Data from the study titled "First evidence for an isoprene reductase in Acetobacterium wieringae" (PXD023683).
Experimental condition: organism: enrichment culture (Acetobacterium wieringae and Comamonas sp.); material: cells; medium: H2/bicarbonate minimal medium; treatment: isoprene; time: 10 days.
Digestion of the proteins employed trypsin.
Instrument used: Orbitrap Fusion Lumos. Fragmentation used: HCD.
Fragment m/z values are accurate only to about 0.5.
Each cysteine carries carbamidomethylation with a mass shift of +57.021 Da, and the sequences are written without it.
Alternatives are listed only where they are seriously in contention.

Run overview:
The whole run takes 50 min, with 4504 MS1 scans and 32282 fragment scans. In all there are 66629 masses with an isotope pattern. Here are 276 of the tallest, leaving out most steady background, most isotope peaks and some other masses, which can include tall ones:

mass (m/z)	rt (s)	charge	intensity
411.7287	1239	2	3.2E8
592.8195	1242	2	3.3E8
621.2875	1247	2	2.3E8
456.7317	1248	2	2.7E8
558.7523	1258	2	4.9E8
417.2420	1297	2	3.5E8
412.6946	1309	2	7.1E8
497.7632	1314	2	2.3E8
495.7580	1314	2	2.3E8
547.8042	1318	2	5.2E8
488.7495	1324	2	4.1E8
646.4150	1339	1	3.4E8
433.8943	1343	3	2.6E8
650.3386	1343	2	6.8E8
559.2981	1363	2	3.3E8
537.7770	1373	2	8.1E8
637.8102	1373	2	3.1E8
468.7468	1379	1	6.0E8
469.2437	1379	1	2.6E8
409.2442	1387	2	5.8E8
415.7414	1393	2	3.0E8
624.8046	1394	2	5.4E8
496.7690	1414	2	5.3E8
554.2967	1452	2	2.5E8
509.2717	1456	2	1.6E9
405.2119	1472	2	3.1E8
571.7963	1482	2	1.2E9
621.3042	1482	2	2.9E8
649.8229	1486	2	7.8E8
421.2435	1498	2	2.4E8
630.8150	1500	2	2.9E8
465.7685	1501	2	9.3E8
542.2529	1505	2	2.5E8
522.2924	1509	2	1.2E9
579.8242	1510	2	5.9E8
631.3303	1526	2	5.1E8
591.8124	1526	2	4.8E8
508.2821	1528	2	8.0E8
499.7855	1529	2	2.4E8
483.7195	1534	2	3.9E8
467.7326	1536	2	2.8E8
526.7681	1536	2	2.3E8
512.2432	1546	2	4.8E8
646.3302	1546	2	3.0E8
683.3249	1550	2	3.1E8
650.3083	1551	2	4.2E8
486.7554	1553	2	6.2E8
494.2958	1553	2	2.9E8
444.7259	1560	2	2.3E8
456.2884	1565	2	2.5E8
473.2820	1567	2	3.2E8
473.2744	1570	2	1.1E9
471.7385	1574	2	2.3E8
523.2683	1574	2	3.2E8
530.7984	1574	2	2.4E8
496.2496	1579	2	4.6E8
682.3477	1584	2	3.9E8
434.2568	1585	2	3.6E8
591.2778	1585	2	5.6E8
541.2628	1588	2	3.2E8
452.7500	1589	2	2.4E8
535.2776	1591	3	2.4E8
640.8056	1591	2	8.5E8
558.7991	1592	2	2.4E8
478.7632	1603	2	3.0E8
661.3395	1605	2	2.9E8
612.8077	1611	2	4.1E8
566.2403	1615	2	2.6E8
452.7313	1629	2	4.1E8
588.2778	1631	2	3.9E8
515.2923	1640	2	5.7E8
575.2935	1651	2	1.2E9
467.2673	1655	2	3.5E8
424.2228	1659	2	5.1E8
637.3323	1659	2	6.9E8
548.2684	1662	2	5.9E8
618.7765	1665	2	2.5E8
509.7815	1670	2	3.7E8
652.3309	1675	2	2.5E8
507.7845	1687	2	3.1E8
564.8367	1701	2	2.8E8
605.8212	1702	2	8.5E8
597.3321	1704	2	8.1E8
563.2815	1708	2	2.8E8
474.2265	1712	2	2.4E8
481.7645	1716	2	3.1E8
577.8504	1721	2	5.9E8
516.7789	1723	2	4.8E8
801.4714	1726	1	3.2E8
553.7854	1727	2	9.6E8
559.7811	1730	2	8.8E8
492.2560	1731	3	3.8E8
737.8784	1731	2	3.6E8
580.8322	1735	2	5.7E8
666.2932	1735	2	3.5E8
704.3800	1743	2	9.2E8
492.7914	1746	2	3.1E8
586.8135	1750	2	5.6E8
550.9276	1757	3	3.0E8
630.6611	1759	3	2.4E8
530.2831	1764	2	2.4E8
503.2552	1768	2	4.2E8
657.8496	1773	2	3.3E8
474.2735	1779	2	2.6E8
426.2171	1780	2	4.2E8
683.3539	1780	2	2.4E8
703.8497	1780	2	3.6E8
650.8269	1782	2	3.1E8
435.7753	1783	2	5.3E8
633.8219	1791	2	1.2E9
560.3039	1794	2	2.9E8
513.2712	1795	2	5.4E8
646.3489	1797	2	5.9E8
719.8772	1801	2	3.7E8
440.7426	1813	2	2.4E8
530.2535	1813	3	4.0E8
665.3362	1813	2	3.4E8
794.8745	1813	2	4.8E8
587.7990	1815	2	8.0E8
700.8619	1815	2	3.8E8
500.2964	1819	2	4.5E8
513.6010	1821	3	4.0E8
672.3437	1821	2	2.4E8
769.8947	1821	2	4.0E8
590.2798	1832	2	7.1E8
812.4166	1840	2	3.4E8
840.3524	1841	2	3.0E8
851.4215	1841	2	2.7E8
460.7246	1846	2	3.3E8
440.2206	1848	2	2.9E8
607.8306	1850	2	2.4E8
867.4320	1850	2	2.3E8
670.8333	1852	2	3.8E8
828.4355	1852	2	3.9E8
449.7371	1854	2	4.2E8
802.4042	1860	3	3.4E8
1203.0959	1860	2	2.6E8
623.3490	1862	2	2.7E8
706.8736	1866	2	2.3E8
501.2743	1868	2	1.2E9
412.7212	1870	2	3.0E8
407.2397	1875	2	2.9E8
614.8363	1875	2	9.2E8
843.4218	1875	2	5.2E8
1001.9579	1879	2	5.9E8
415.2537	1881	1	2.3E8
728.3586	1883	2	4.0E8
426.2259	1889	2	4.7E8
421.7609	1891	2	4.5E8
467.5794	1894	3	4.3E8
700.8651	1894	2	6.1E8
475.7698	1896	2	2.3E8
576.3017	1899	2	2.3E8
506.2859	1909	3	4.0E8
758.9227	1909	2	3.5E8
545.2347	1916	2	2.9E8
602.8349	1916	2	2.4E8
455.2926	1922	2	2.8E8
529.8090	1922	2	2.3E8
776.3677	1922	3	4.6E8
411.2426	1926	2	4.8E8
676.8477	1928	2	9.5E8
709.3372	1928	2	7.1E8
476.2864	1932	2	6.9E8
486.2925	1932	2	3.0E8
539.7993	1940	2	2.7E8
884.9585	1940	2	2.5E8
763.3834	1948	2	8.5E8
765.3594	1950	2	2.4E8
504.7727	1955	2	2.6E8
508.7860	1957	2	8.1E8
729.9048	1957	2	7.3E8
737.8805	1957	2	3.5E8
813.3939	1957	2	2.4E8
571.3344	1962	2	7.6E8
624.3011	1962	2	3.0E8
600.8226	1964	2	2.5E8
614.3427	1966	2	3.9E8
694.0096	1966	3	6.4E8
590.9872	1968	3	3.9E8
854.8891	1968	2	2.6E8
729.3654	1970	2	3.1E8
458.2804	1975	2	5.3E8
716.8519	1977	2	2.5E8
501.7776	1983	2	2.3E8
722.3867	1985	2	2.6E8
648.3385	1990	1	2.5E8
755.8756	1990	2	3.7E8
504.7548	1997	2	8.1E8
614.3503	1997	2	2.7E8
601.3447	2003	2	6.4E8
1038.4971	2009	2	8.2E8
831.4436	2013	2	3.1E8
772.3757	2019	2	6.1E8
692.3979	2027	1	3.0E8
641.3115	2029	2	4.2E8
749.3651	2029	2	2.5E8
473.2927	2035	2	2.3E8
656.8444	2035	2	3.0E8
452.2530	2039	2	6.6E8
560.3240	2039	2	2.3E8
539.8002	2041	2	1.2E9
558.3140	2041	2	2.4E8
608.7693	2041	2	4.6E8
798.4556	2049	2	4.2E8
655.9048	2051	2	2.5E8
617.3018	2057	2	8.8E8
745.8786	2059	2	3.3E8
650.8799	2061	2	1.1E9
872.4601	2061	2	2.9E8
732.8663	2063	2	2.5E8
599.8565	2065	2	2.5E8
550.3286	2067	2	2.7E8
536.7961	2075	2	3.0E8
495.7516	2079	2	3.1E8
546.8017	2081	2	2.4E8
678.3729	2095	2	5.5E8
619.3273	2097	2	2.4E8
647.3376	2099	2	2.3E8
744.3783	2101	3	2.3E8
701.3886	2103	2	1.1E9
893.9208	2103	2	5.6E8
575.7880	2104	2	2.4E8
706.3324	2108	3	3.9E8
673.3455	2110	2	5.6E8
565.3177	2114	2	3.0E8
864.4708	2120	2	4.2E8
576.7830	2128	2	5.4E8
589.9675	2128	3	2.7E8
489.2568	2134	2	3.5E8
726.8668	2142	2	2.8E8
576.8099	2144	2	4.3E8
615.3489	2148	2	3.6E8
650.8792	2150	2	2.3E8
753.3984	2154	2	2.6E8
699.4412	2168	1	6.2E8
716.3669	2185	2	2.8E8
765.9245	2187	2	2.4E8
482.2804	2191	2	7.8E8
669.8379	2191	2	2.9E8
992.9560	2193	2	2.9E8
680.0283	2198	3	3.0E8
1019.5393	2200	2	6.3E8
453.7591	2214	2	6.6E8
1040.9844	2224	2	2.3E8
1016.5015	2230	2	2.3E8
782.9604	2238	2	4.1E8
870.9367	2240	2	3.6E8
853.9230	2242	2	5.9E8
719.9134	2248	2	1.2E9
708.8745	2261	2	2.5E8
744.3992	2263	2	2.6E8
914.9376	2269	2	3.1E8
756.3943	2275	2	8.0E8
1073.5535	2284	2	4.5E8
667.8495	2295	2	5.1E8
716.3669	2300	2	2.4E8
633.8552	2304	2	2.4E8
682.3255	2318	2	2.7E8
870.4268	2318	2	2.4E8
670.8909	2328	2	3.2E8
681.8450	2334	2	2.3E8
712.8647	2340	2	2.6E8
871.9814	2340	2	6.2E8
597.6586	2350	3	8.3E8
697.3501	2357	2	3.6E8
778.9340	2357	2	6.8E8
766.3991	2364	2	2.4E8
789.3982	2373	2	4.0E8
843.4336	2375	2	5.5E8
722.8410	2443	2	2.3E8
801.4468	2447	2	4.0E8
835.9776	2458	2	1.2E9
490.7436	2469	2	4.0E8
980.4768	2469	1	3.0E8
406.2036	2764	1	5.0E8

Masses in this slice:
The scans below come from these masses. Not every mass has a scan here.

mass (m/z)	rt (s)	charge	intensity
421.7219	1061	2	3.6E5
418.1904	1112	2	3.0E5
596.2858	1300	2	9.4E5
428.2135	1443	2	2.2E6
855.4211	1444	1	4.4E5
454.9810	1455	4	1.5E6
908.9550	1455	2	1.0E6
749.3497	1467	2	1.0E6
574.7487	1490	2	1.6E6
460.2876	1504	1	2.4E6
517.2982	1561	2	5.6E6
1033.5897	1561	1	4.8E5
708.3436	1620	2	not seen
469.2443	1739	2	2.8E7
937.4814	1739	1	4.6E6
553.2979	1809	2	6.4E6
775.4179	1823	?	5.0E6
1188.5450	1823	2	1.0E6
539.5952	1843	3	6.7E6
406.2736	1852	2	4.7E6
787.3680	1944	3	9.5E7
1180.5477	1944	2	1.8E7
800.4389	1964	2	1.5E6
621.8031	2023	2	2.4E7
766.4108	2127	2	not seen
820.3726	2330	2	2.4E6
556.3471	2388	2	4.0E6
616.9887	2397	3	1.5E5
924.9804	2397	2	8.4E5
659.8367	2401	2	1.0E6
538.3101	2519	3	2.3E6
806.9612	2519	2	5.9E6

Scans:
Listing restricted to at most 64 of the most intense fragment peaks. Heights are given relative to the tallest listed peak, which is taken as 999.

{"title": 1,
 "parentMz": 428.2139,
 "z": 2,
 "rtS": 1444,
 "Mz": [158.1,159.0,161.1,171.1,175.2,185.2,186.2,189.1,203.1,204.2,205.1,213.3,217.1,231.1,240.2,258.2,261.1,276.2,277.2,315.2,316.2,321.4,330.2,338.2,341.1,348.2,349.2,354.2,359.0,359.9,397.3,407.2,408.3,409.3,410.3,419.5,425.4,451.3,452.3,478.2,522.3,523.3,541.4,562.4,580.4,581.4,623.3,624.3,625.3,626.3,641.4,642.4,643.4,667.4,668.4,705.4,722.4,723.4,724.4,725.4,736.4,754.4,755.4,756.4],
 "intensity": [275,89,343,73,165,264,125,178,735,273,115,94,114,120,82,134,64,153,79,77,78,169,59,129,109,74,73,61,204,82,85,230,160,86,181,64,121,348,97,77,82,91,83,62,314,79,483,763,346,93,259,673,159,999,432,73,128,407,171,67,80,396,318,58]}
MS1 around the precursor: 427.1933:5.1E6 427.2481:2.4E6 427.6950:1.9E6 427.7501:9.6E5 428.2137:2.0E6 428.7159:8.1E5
Fragment annotation: 175.2: y1; 338.2: y2; 451.3: y3; 580.4: y4; 667.4: y5; 754.4: y6; 189.1: b2; 276.2: b3; 158.1: y1-NH3; 562.4: y4-H2O; 736.4: y6-H2O; 171.1: b2-H2O; 258.2: b3-H2O; 161.1: a2; 419.5: p-H2O²⁺; 452.3: y3 13C; 581.4: y4 13C; 668.4: y5 13C
Best hit: TSSELYR (almost certain)

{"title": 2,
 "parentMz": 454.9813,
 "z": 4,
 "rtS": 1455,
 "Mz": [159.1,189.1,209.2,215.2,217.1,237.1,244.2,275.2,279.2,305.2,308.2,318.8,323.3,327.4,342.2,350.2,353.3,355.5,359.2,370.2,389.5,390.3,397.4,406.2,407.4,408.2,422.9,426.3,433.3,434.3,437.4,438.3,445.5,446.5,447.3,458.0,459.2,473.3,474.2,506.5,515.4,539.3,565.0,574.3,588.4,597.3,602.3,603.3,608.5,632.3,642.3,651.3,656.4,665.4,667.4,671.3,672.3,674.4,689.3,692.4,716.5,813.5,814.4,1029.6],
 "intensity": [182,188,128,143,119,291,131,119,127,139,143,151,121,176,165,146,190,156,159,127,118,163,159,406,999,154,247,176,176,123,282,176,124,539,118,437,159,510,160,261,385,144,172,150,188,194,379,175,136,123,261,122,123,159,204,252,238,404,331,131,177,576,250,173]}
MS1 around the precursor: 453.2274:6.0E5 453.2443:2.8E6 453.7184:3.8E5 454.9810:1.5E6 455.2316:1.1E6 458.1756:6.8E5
Fragment annotation: 275.2: y2; 588.4: y5; 716.5: y6; 813.5: y7; 407.4: y7²⁺; 458.0: y8²⁺; 1029.6: y9; 515.4: y9²⁺; 565.0: y10²⁺; 608.5: y11²⁺; 406.2: y11³⁺; 244.2: b2; 359.2: b3; 473.3: b4; 237.1: b4²⁺; 602.3: b5; 689.3: b6; 574.3: a5; 474.2: b4 13C; 603.3: b5 13C; 814.4: y7 13C
Best hit: SRDNESVDTPQEALKK (almost certain)

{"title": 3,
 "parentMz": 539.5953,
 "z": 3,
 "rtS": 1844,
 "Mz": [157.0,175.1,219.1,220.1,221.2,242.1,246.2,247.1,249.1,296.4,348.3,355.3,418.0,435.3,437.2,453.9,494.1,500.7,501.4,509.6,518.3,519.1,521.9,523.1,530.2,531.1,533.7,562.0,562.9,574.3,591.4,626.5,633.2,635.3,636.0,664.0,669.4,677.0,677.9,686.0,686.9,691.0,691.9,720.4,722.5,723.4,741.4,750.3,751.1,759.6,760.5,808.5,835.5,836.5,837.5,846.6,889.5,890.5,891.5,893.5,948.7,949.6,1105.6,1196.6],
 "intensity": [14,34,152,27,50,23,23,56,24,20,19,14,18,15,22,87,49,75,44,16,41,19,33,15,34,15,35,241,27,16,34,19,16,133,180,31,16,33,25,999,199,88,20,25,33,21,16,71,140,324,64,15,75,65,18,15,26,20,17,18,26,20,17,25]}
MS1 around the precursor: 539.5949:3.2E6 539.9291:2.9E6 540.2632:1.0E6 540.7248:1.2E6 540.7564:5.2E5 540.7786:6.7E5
Fragment annotation: 175.1: y1; 591.4: y4; 296.4: y4²⁺; 720.4: y5; 453.9: y7²⁺; 518.3: y8²⁺; 562.0: y9²⁺; 635.3: y10²⁺; 686.0: y11²⁺; 759.6: y12²⁺; 247.1: b2; 219.1: a2; 533.7: p-H2O³⁺
Best hit: VFTFSEGEEPYRR (almost certain)

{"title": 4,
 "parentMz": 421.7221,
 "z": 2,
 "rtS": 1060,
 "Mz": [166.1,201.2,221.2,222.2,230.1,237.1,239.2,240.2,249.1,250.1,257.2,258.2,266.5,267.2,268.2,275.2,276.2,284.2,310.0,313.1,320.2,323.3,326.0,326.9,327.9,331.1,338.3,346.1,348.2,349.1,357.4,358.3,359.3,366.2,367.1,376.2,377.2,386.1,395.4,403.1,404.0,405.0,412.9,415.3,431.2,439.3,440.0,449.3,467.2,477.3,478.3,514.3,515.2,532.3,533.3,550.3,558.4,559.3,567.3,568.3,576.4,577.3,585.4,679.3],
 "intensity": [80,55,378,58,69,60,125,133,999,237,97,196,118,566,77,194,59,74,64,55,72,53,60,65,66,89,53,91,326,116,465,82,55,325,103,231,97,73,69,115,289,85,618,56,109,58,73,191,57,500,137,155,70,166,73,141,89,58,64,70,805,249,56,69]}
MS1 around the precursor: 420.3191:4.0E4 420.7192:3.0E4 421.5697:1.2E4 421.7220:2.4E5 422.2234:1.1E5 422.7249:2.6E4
Fragment annotation: 275.2: y2; 376.2: y3; 477.3: y4; 576.4: y5; 357.4: y6²⁺; 267.2: b2; 366.2: b3; 467.2: b4; 568.3: b5; 257.2: y2-H2O; 258.2: y2-NH3; 558.4: y5-H2O; 249.1: b2-H2O; 348.2: b3-H2O; 449.3: b4-H2O; 550.3: b5-H2O; 679.3: b6-NH3; 439.3: a4; 239.2: a2 or y4²⁺; 412.9: p-H2O²⁺; 367.1: b3 13C; 478.3: y4 13C; 577.3: y5 13C
Best hit: EHVTTQK (almost certain)

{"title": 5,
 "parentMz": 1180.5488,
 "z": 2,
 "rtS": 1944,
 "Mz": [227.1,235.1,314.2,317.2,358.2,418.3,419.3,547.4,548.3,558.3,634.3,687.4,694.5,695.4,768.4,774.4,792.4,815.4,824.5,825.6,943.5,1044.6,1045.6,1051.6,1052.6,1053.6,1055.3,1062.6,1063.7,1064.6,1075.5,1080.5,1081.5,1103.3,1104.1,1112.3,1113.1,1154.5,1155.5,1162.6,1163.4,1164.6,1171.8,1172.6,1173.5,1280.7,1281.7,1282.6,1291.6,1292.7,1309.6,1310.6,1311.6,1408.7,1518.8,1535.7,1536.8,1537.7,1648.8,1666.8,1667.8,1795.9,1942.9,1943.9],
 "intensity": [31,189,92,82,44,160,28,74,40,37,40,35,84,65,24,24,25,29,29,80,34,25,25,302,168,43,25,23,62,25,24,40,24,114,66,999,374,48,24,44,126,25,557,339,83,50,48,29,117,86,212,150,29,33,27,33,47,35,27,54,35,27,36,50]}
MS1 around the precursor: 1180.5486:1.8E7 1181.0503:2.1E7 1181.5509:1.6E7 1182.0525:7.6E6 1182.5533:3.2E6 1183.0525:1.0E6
Fragment annotation: 317.2: y3; 418.3: y4; 547.4: y5; 694.5: y6; 825.6: y7; 1051.6: y9; 1280.7: y11; 1408.7: y12; 1536.8: y13; 1112.3: y19²⁺; 235.1: b2; 824.5: b7; 1080.5: b9; 1309.6: b11; 1535.7: b13; 1666.8: b14; 1942.9: b16; 1162.6: y10-NH3; 1103.3: y19-H2O²⁺; 314.2: b3-H2O; 1062.6: b9-H2O; 1163.4: b10-H2O; 1291.6: b11-H2O; 1795.9: b15-H2O; 1171.8: p-H2O²⁺; 1081.5: b9 13C; 1310.6: b11 13C; 1537.7: y13 13C; 1667.8: b14 13C; 1943.9: b16 13C
Best hit: HPPSFEEQQTQPEMFETGIK (almost certain)

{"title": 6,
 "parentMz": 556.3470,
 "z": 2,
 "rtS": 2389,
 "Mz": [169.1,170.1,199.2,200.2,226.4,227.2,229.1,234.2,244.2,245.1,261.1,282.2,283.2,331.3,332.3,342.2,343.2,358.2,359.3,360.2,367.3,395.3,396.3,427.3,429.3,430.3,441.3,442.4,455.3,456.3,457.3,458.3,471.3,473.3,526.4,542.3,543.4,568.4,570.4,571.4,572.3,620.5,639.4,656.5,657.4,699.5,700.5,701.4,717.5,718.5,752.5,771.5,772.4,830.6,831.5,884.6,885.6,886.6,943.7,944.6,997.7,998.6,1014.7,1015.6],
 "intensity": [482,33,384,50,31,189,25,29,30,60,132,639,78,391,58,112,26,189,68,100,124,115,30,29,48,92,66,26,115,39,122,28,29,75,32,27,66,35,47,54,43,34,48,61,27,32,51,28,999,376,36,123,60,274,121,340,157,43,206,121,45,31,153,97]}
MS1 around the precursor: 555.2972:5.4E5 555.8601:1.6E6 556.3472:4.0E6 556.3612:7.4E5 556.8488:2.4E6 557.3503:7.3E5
Fragment annotation: 261.1: y2; 360.2: y3; 473.3: y4; 620.5: y5; 717.5: y6; 830.6: y7; 943.7: y8; 1014.7: y9; 169.1: b2; 282.2: b3; 395.3: b4; 639.4: b6; 752.5: b7; 244.2: y2-NH3; 342.2: y3-H2O; 455.3: y4-H2O; 699.5: y6-H2O; 700.5: y6-NH3; 997.7: y9-NH3; 367.3: a4; 396.3: b4 13C; 701.4: y6-NH3 13C; 718.5: y6 13C; 831.5: y7 13C; 944.6: y8 13C; 998.6: y9-NH3 13C; 1015.6: y9 13C
Best hit: PAIIPFLVNK (almost certain)

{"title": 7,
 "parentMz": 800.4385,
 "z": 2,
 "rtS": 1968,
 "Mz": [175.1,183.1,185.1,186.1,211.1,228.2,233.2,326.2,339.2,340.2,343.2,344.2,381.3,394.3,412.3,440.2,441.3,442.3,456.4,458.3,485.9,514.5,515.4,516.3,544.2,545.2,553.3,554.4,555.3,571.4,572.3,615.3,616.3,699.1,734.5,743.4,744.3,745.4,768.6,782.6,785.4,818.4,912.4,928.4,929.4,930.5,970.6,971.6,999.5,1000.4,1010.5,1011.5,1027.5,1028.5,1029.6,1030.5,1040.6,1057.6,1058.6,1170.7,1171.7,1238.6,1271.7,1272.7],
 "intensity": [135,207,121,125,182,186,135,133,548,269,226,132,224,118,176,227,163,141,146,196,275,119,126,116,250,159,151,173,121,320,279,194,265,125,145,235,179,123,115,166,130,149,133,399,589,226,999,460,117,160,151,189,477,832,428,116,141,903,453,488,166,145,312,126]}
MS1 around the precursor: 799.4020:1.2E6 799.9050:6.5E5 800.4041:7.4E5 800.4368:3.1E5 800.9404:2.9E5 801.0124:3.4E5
Fragment annotation: 175.1: y1; 458.3: y4; 515.4: y5; 616.3: y6; 745.4: y7; 970.6: y9; 485.9: y9²⁺; 1057.6: y10; 1170.7: y11; 1271.7: y12; 228.2: b3; 440.2: y4-H2O; 1040.6: y10-NH3; 412.3: b5-H2O; 971.6: y9 13C; 1058.6: y10 13C; 1171.7: y11 13C; 1272.7: y12 13C
Best hit: GVATTISPQETGGILR (almost certain)

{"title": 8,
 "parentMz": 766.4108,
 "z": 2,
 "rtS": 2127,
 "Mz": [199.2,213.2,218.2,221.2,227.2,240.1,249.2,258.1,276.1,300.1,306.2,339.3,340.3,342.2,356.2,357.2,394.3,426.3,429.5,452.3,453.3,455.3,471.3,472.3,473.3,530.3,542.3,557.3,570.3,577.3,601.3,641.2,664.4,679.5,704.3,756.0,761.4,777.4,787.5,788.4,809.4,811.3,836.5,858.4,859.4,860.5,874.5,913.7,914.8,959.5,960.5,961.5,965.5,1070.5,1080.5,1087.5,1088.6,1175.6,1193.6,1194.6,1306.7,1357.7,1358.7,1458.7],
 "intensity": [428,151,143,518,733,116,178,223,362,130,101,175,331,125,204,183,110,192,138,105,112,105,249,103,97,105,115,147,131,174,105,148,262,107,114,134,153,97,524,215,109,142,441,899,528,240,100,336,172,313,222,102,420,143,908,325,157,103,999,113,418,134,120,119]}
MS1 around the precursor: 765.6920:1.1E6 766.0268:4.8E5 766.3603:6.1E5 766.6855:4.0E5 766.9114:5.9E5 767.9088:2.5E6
Fragment annotation: nothing assigned
Best hit: none found

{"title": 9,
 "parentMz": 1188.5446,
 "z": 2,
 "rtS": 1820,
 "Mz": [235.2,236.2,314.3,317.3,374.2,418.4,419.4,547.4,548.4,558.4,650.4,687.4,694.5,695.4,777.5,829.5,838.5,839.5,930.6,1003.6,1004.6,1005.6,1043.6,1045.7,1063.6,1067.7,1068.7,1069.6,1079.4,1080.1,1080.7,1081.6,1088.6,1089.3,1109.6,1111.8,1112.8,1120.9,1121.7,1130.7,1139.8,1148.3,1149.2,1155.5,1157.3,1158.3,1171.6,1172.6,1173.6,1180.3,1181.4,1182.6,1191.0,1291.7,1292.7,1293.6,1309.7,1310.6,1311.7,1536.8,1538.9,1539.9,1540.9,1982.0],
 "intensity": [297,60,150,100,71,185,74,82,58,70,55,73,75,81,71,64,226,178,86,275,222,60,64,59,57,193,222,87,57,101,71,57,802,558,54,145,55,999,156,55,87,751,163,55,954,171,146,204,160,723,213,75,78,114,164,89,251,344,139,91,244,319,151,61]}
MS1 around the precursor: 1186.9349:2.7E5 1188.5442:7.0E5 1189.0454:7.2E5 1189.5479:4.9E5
Relative to scan 5, the neutral mass is about 15.99 Da heavier. Recurring here: that scan's b2, b9, b11, y3, y4, y5 and y6. Shifted by that mass: scan 5's y9 to 1067.7.
Fragment annotation: 317.3: y3; 418.4: y4; 547.4: y5; 694.5: y6; 1067.7: y9; 235.2: b2; 695.4: b6; 1080.7: b9; 1309.7: b11; 314.3: b3-H2O; 1063.6: b9-NH3; 1291.7: b11-H2O; 1292.7: b11-NH3; 1081.6: b9 13C; 1293.6: b11-NH3 13C
Best hit: HPPSFEEQQTQPEM[Oxidation]FETGIK (almost certain)

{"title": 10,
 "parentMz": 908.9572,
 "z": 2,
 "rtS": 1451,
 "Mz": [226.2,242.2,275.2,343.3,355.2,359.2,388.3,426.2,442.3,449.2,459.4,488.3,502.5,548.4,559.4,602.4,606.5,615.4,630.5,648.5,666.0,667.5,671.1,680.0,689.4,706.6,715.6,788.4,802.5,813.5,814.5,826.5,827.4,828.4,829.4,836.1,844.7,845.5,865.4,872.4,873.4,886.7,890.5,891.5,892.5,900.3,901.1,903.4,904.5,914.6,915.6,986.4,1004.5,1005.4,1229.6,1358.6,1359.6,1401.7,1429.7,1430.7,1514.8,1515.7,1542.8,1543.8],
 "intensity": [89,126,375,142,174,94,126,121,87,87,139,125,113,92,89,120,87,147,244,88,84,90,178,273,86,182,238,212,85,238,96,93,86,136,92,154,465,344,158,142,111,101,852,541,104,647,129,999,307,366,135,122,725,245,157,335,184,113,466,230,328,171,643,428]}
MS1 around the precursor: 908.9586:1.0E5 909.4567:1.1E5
The same neutral mass as scan 2, in a different charge state and at about the same time. Shared peaks include scan 2's b3, b5, b6, y2 and y7.
Fragment annotation: 275.2: y2; 388.3: y3; 459.4: y4; 813.5: y7; 914.6: y8; 865.4: y15²⁺; 359.2: b3; 602.4: b5; 689.4: b6; 788.4: b7; 903.4: b8; 1004.5: b9; 1229.6: b11; 615.4: b11²⁺; 1358.6: b12; 680.0: b12²⁺; 1429.7: b13; 715.6: b13²⁺; 1542.8: b14; 836.1: b15²⁺; 442.3: y4-NH3; 226.2: b2-H2O; 986.4: b9-H2O; 900.3: p-H2O²⁺; 814.5: y7 13C; 904.5: b8 13C; 915.6: y8 13C; 1005.4: b9 13C; 1359.6: b12 13C; 1430.7: b13 13C; 1543.8: b14 13C
Best hit: SRDNESVDTPQEALKK (almost certain)

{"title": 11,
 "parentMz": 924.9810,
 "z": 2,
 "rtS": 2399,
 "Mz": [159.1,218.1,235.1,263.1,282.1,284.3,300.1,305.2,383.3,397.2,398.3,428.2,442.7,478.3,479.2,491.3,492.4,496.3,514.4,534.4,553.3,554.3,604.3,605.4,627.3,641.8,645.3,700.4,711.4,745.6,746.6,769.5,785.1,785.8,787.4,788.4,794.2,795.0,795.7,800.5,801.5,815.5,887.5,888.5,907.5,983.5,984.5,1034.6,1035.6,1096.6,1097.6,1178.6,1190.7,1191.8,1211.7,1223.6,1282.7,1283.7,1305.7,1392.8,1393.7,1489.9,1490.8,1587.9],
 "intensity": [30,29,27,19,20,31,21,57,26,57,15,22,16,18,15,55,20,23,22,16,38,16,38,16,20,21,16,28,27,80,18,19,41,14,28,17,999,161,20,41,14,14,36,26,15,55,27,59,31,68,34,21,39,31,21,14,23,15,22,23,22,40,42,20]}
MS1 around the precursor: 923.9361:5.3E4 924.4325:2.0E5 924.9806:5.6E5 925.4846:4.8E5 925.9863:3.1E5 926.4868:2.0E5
Fragment annotation: 218.1: y2; 305.2: y3; 491.3: y4; 604.3: y5; 800.5: y7; 887.5: y8; 1034.6: y9; 1190.7: y11; 1305.7: y12; 1392.8: y13; 1489.9: y14; 745.6: y14²⁺; 794.2: y15²⁺; 815.5: b8; 235.1: a2; 787.4: a8; 159.1: imm. W; 492.4: y4 13C; 605.4: y5 13C; 801.5: y7 13C; 888.5: y8 13C; 1035.6: y9 13C; 1191.8: y11 13C; 1393.7: y13 13C; 1490.8: y14 13C
Best hit: YVPPSDGVFSPVLWSAK (almost certain)

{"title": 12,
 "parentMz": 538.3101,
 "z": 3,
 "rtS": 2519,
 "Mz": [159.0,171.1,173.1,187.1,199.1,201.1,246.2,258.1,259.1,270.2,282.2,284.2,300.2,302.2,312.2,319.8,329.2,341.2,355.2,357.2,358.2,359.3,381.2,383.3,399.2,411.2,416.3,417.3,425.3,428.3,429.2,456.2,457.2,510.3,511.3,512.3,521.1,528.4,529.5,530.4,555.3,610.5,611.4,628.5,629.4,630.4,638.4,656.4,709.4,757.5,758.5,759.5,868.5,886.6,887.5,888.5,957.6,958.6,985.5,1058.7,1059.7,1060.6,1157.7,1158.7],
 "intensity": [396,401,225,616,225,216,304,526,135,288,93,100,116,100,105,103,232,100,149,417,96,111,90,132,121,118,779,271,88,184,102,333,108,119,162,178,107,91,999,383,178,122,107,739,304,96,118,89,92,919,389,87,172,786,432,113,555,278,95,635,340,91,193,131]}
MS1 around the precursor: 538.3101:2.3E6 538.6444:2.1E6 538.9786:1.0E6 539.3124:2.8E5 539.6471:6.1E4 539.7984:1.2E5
Fragment annotation: 246.2: y2; 359.3: y3; 416.3: y4; 529.5: y5; 628.5: y6; 757.5: y7; 886.6: y8; 957.6: y9; 1058.7: y10; 1157.7: y11; 187.1: b2; 258.1: b3; 357.2: b4; 456.2: b5; 555.3: b6; 656.4: b7; 985.5: b10; 610.5: y6-H2O; 868.5: y8-H2O; 638.4: b7-H2O; 709.4: b8-H2O; 355.2: b8-H2O²⁺; 159.0: a2; 428.3: a5; 358.2: b4 13C; 417.3: y4 13C; 457.2: b5 13C; 530.4: y5 13C; 629.4: y6 13C; 758.5: y7 13C; 887.5: y8 13C; 958.6: y9 13C; 1059.7: y10 13C; 1158.7: y11 13C
Best hit: GEAVVVTAEEVIGIVK (almost certain)

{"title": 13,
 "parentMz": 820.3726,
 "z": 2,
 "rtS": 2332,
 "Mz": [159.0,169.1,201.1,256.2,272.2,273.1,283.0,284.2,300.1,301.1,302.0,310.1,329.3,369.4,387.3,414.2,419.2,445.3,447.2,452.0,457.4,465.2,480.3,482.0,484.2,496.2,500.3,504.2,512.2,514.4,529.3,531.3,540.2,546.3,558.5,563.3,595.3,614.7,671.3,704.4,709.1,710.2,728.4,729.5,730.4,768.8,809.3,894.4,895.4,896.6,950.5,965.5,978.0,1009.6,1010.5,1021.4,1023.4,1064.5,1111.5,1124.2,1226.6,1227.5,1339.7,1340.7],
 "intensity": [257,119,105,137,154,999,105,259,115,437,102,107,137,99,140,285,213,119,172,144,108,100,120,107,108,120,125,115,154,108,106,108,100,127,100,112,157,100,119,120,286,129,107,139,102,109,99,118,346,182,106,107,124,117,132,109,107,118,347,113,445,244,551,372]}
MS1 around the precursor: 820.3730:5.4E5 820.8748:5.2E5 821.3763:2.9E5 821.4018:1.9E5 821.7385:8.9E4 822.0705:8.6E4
Fragment annotation: 480.3: y4; 595.3: y5; 895.4: y7; 1010.5: y8; 1111.5: y9; 1226.6: y10; 1339.7: y11; 301.1: b2; 414.2: b3; 529.3: b4; 201.1: y2-NH3; 283.0: b2-H2O; 284.2: b2-NH3; 512.2: b4-NH3; 728.4: b6-NH3; 273.1: a2; 159.0: imm. W; 896.6: y7 13C; 1227.5: y10 13C; 1340.7: y11 13C
Best hit: NWLDTDWNDYVAK (almost certain)

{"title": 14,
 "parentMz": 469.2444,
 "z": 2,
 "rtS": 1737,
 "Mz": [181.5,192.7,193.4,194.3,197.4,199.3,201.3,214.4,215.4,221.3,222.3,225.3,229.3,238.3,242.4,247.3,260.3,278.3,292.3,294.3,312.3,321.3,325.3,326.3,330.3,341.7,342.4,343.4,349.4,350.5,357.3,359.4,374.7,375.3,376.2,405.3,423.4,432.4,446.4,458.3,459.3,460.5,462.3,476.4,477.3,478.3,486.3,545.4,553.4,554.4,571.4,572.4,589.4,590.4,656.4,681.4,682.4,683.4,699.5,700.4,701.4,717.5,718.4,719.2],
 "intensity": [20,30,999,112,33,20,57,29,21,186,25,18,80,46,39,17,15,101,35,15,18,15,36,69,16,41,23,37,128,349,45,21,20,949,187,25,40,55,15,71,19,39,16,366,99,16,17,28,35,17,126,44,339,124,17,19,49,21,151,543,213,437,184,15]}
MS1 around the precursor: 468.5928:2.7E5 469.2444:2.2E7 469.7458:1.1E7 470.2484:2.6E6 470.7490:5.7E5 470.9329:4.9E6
Fragment annotation: 278.3: y2; 375.3: y3; 476.4: y4; 589.4: y5; 717.5: y6; 221.3: b2; 349.4: b3; 462.3: b4; 357.3: y3-H2O; 458.3: y4-H2O; 571.4: y5-H2O; 699.5: y6-H2O; 700.4: y6-NH3; 350.5: y6-H2O²⁺; 545.4: b5-H2O; 193.4: a2; 376.2: y3 13C; 477.3: y4 13C; 590.4: y5 13C; 701.4: y6-NH3 13C; 718.4: y6 13C
Best hit: GYQLTPMK (almost certain)

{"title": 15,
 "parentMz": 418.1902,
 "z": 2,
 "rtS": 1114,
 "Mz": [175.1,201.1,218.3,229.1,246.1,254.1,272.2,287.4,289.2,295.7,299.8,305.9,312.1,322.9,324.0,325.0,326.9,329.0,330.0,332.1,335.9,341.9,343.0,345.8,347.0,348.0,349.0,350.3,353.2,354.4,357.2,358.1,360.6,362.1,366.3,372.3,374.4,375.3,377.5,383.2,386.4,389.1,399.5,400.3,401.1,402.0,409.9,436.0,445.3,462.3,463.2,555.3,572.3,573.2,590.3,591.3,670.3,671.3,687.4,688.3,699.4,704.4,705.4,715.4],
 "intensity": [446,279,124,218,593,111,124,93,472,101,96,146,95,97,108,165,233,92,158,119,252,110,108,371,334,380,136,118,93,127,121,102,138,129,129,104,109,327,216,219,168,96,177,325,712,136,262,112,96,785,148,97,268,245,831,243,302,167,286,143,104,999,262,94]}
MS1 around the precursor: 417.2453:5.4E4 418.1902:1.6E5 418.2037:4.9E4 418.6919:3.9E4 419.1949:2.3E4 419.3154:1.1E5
Fragment annotation: 175.1: y1; 375.3: y3; 462.3: y4; 590.3: y5; 704.4: y6; 687.4: y6-NH3; 229.1: b2-NH3; 357.2: b3-NH3; 246.1: b2 or y2; 572.3: y5-H2O or b5-H2O; 463.2: y4 13C; 591.3: y5 13C; 688.3: y6-NH3 13C; 705.4: y6 13C
Best hit: MNQSEAR (almost certain)

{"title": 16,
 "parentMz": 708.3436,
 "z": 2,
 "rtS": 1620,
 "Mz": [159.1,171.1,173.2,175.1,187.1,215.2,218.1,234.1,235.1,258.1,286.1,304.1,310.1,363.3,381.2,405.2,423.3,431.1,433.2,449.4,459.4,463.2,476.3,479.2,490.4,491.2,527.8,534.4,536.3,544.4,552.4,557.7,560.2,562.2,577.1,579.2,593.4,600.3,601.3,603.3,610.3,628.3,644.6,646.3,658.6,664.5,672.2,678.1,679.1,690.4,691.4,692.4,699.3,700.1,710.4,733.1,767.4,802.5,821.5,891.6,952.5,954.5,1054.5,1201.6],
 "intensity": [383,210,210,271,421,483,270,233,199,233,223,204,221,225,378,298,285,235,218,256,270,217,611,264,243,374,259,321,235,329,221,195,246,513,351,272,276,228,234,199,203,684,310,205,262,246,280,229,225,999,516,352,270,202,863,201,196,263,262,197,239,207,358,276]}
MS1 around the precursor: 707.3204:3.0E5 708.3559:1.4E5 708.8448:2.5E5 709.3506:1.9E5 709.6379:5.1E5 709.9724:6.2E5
Fragment annotation: 234.1: y2; 476.3: y4; 710.4: y6; 1054.5: y9; 527.8: y9²⁺; 1201.6: y10; 601.3: y10²⁺; 215.2: b2; 821.5: y7-NH3; 431.1: b4-H2O; 560.2: b5-H2O; 187.1: a2; 699.3: p-H2O²⁺
Best hit: VDFSEQPHELSK (almost certain)

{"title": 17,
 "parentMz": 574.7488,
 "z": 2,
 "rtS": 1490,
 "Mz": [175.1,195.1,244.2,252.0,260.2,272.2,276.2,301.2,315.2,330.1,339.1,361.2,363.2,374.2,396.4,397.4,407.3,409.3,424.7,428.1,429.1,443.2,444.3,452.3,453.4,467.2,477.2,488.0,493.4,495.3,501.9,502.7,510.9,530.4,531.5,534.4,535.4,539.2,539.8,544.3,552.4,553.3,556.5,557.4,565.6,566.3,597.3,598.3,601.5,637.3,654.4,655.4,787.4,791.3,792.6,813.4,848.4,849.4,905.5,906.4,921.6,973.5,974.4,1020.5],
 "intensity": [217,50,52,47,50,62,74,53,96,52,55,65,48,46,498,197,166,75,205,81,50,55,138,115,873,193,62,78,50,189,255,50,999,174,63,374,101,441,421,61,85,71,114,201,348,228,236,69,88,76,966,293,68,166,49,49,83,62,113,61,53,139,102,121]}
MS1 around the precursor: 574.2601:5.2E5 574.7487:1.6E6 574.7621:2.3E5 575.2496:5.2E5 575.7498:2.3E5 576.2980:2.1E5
Fragment annotation: 175.1: y1; 409.3: y3; 597.3: y5; 654.4: y6; 791.3: y7; 396.4: y7²⁺; 848.4: y8; 424.7: y8²⁺; 905.5: y9; 453.4: y9²⁺; 1020.5: y10; 510.9: y10²⁺; 539.2: y11²⁺; 244.2: b3; 301.2: b4; 495.3: b6; 552.4: b7; 637.3: y6-NH3; 444.3: y9-H2O²⁺; 501.9: y10-H2O²⁺; 530.4: y11-H2O²⁺; 477.2: b6-H2O; 330.1: a5; 467.2: a6; 565.6: p-H2O²⁺; 598.3: y5 13C; 655.4: y6 13C; 906.4: y9 13C
Best hit: AGN[Deamidated]GGHGGMSFR (almost certain)

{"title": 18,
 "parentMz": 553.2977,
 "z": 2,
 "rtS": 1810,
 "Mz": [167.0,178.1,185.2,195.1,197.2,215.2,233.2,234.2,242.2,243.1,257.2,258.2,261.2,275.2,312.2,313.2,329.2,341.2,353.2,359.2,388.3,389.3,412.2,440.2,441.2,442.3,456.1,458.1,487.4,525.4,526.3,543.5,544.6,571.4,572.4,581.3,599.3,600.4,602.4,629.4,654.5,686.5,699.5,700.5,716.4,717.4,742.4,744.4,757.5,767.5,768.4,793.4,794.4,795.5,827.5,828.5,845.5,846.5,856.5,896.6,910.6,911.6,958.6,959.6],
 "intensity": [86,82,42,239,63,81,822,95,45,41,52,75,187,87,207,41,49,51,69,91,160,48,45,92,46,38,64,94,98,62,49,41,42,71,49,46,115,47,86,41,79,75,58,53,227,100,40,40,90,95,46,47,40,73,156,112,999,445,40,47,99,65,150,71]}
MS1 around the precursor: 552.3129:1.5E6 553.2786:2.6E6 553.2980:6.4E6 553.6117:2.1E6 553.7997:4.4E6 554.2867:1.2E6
Fragment annotation: 275.2: y2; 388.3: y3; 487.4: y4; 602.4: y5; 716.4: y6; 845.5: y7; 958.6: y8; 261.2: b2; 959.6: b8; 257.2: y2-H2O; 258.2: y2-NH3; 699.5: y6-NH3; 827.5: y7-H2O; 233.2: a2; 389.3: y3 13C; 717.4: y6 13C; 846.5: y7 13C
Best hit: FIENDVLQK (almost certain)

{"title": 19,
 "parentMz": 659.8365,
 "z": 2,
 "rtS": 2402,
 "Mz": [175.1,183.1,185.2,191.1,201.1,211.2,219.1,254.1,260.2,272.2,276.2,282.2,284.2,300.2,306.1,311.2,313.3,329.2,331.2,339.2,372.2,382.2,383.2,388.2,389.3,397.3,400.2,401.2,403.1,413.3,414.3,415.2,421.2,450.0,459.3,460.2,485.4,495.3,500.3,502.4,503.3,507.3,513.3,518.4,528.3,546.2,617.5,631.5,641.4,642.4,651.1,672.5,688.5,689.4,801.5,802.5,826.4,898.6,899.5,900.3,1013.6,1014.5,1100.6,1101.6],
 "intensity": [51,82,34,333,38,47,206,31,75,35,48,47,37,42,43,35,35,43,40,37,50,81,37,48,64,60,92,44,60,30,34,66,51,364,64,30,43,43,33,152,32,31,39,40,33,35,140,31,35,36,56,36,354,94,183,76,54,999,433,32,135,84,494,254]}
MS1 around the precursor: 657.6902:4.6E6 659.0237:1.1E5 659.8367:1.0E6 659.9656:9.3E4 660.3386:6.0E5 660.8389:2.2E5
Fragment annotation: 175.1: y1; 276.2: y2; 389.3: y3; 502.4: y4; 617.5: y5; 688.5: y6; 801.5: y7; 898.6: y8; 450.0: y8²⁺; 1013.6: y9; 507.3: y9²⁺; 1100.6: y10; 219.1: b2; 306.1: b3; 421.2: b4; 372.2: y3-NH3; 485.4: y4-NH3; 201.1: b2-H2O; 403.1: b4-H2O; 500.3: b5-H2O; 191.1: a2; 503.3: y4 13C; 689.4: y6 13C; 802.5: y7 13C; 899.5: y8 13C; 1014.5: y9 13C; 1101.6: y10 13C
Best hit: SMSDPIADLLTR (almost certain)

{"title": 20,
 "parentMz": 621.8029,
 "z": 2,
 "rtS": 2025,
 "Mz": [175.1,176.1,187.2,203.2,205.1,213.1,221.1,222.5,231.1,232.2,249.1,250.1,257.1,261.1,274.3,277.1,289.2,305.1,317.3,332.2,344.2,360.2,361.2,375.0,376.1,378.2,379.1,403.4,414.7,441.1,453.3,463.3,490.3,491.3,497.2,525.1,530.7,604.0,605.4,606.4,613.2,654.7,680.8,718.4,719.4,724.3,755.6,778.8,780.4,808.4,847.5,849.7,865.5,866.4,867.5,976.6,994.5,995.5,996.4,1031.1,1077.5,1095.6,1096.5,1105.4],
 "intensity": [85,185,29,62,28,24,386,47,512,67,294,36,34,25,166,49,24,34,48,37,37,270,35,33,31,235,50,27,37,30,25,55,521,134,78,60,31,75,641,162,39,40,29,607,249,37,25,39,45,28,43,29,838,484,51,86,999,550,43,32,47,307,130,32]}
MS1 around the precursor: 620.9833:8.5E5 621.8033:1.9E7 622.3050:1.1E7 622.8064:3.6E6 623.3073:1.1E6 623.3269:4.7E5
Fragment annotation: 175.1: y1; 274.3: y2; 403.4: y3; 490.3: y4; 605.4: y5; 718.4: y6; 865.5: y7; 994.5: y8; 1095.6: y9; 249.1: b2; 378.2: b3; 525.1: b4; 257.1: y2-NH3; 847.5: y7-H2O; 1077.5: y9-H2O; 231.1: b2-H2O; 360.2: b3-H2O; 221.1: a2; 497.2: a4; 379.1: b3 13C; 491.3: y4 13C; 606.4: y5 13C; 719.4: y6 13C; 866.4: y7 13C; 995.5: y8 13C; 1096.5: y9 13C
Best hit: FTEFLDSEVR (almost certain)

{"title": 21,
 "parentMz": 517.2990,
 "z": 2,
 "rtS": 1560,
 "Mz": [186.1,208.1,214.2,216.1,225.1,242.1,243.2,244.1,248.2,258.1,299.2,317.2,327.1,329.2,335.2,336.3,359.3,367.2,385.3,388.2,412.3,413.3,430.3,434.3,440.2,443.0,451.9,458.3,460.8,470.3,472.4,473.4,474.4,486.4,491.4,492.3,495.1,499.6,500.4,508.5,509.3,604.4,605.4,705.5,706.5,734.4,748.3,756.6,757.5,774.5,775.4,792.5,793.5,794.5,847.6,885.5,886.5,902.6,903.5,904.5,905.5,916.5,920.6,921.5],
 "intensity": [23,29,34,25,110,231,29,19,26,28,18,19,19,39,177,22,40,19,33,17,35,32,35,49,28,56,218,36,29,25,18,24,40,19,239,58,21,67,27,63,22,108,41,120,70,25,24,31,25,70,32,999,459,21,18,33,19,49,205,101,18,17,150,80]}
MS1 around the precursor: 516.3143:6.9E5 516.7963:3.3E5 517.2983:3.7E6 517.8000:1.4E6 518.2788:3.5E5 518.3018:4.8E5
Fragment annotation: 248.2: y2; 335.2: y3; 434.3: y4; 491.4: y5; 604.4: y6; 705.5: y7; 792.5: y8; 920.6: y9; 460.8: y9²⁺; 242.1: b2; 329.2: b3; 430.3: b4; 473.4: y5-H2O; 474.4: y5-NH3; 774.5: y8-H2O; 902.6: y9-H2O; 903.5: y9-NH3; 451.9: y9-H2O²⁺; 225.1: b2-NH3; 412.3: b4-H2O; 214.2: a2; 492.3: y5 13C; 605.4: y6 13C; 706.5: y7 13C; 793.5: y8 13C; 904.5: y9-NH3 13C; 921.5: y9 13C
Best hit: IQSTIGVSTK (almost certain)

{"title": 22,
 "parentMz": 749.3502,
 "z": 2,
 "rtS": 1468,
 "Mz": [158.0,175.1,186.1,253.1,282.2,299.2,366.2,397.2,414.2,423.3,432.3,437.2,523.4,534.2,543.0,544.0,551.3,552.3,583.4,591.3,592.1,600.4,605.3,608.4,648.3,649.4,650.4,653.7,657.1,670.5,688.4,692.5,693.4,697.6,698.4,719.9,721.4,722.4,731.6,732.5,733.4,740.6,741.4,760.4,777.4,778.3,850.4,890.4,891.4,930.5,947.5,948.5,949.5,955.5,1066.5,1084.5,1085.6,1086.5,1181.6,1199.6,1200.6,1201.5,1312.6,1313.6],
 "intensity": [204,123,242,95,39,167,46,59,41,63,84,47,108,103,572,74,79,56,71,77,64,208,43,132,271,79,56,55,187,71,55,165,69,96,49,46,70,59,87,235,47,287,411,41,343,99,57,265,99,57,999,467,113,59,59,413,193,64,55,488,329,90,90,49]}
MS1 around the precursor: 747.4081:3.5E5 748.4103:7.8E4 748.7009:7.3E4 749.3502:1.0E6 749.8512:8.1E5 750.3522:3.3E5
Fragment annotation: 175.1: y1; 432.3: y3; 648.3: y5; 777.4: y6; 890.4: y7; 947.5: y8; 1084.5: y9; 543.0: y9²⁺; 1199.6: y10; 600.4: y10²⁺; 1312.6: y11; 657.1: y11²⁺; 692.5: y12²⁺; 186.1: b2; 299.2: b3; 551.3: b5; 608.4: b6; 721.4: b7; 850.4: b8; 760.4: y6-NH3; 930.5: y8-NH3; 1181.6: y10-H2O; 282.2: b3-NH3; 397.2: b4-NH3; 591.3: b6-NH3; 523.4: a5; 158.0: a2 or y1-NH3; 740.6: p-H2O²⁺; 649.4: y5 13C; 778.3: y6 13C; 891.4: y7 13C; 948.5: y8 13C; 1085.6: y9 13C; 1200.6: y10 13C; 1313.6: y11 13C
Best hit: NAIDHGIESEQER (almost certain)

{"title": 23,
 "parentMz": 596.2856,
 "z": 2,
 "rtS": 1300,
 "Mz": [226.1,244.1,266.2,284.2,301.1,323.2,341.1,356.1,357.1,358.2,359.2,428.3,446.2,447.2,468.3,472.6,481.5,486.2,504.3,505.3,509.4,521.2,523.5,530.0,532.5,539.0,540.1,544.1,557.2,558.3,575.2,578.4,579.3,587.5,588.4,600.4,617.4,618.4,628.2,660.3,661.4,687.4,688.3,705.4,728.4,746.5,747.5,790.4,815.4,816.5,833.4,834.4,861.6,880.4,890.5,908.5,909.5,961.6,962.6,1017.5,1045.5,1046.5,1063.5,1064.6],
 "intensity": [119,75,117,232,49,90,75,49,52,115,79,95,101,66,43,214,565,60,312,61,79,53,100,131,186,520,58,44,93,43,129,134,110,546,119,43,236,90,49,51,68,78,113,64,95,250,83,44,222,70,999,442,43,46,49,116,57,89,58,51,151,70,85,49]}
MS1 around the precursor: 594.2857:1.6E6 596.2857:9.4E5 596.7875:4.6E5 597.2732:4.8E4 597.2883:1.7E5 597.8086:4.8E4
Fragment annotation: 284.2: y2; 447.2: y3; 504.3: y4; 617.4: y5; 746.5: y6; 833.4: y7; 961.6: y8; 481.5: y8²⁺; 539.0: y9²⁺; 359.2: b3; 446.2: b4; 575.2: b5; 688.3: b6; 908.5: b8; 1045.5: b9; 523.5: b9²⁺; 266.2: y2-H2O; 486.2: y4-H2O; 600.4: y5-NH3; 815.4: y7-H2O; 530.0: y9-H2O²⁺; 341.1: b3-H2O; 428.3: b4-H2O; 557.2: b5-H2O; 890.5: b8-H2O; 660.3: a6; 880.4: a8; 1017.5: a9; 728.4: y6-H2O or b7-NH3; 587.5: p-H2O²⁺; 505.3: y4 13C; 618.4: y5 13C; 747.5: y6 13C; 834.4: y7 13C; 909.5: b8 13C; 962.6: y8 13C; 1046.5: b9 13C
Best hit: DDKSEIGYHK (almost certain)

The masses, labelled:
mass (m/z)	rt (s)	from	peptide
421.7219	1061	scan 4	EHVTTQK
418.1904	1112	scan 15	MNQSEAR
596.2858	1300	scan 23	DDKSEIGYHK
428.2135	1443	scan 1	TSSELYR
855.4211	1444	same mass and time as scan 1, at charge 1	TSSELYR
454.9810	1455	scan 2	SRDNESVDTPQEALKK
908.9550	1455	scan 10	SRDNESVDTPQEALKK
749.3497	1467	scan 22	NAIDHGIESEQER
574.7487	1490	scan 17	AGN[Deamidated]GGHGGMSFR
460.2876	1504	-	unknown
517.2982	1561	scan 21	IQSTIGVSTK
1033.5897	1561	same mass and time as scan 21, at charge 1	IQSTIGVSTK
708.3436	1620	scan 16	VDFSEQPHELSK
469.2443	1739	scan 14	GYQLTPMK
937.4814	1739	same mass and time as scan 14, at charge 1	GYQLTPMK
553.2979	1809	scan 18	FIENDVLQK
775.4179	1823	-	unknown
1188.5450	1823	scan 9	HPPSFEEQQTQPEM[Oxidation]FETGIK
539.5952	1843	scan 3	VFTFSEGEEPYRR
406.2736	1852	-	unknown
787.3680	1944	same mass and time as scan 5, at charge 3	HPPSFEEQQTQPEMFETGIK
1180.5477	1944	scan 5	HPPSFEEQQTQPEMFETGIK
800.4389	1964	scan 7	GVATTISPQETGGILR
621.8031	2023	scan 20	FTEFLDSEVR
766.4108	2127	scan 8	unknown
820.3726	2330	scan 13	NWLDTDWNDYVAK
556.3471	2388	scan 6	PAIIPFLVNK
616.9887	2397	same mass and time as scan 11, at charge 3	YVPPSDGVFSPVLWSAK
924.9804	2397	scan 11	YVPPSDGVFSPVLWSAK
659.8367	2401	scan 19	SMSDPIADLLTR
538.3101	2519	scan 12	GEAVVVTAEEVIGIVK
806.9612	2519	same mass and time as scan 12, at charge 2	GEAVVVTAEEVIGIVK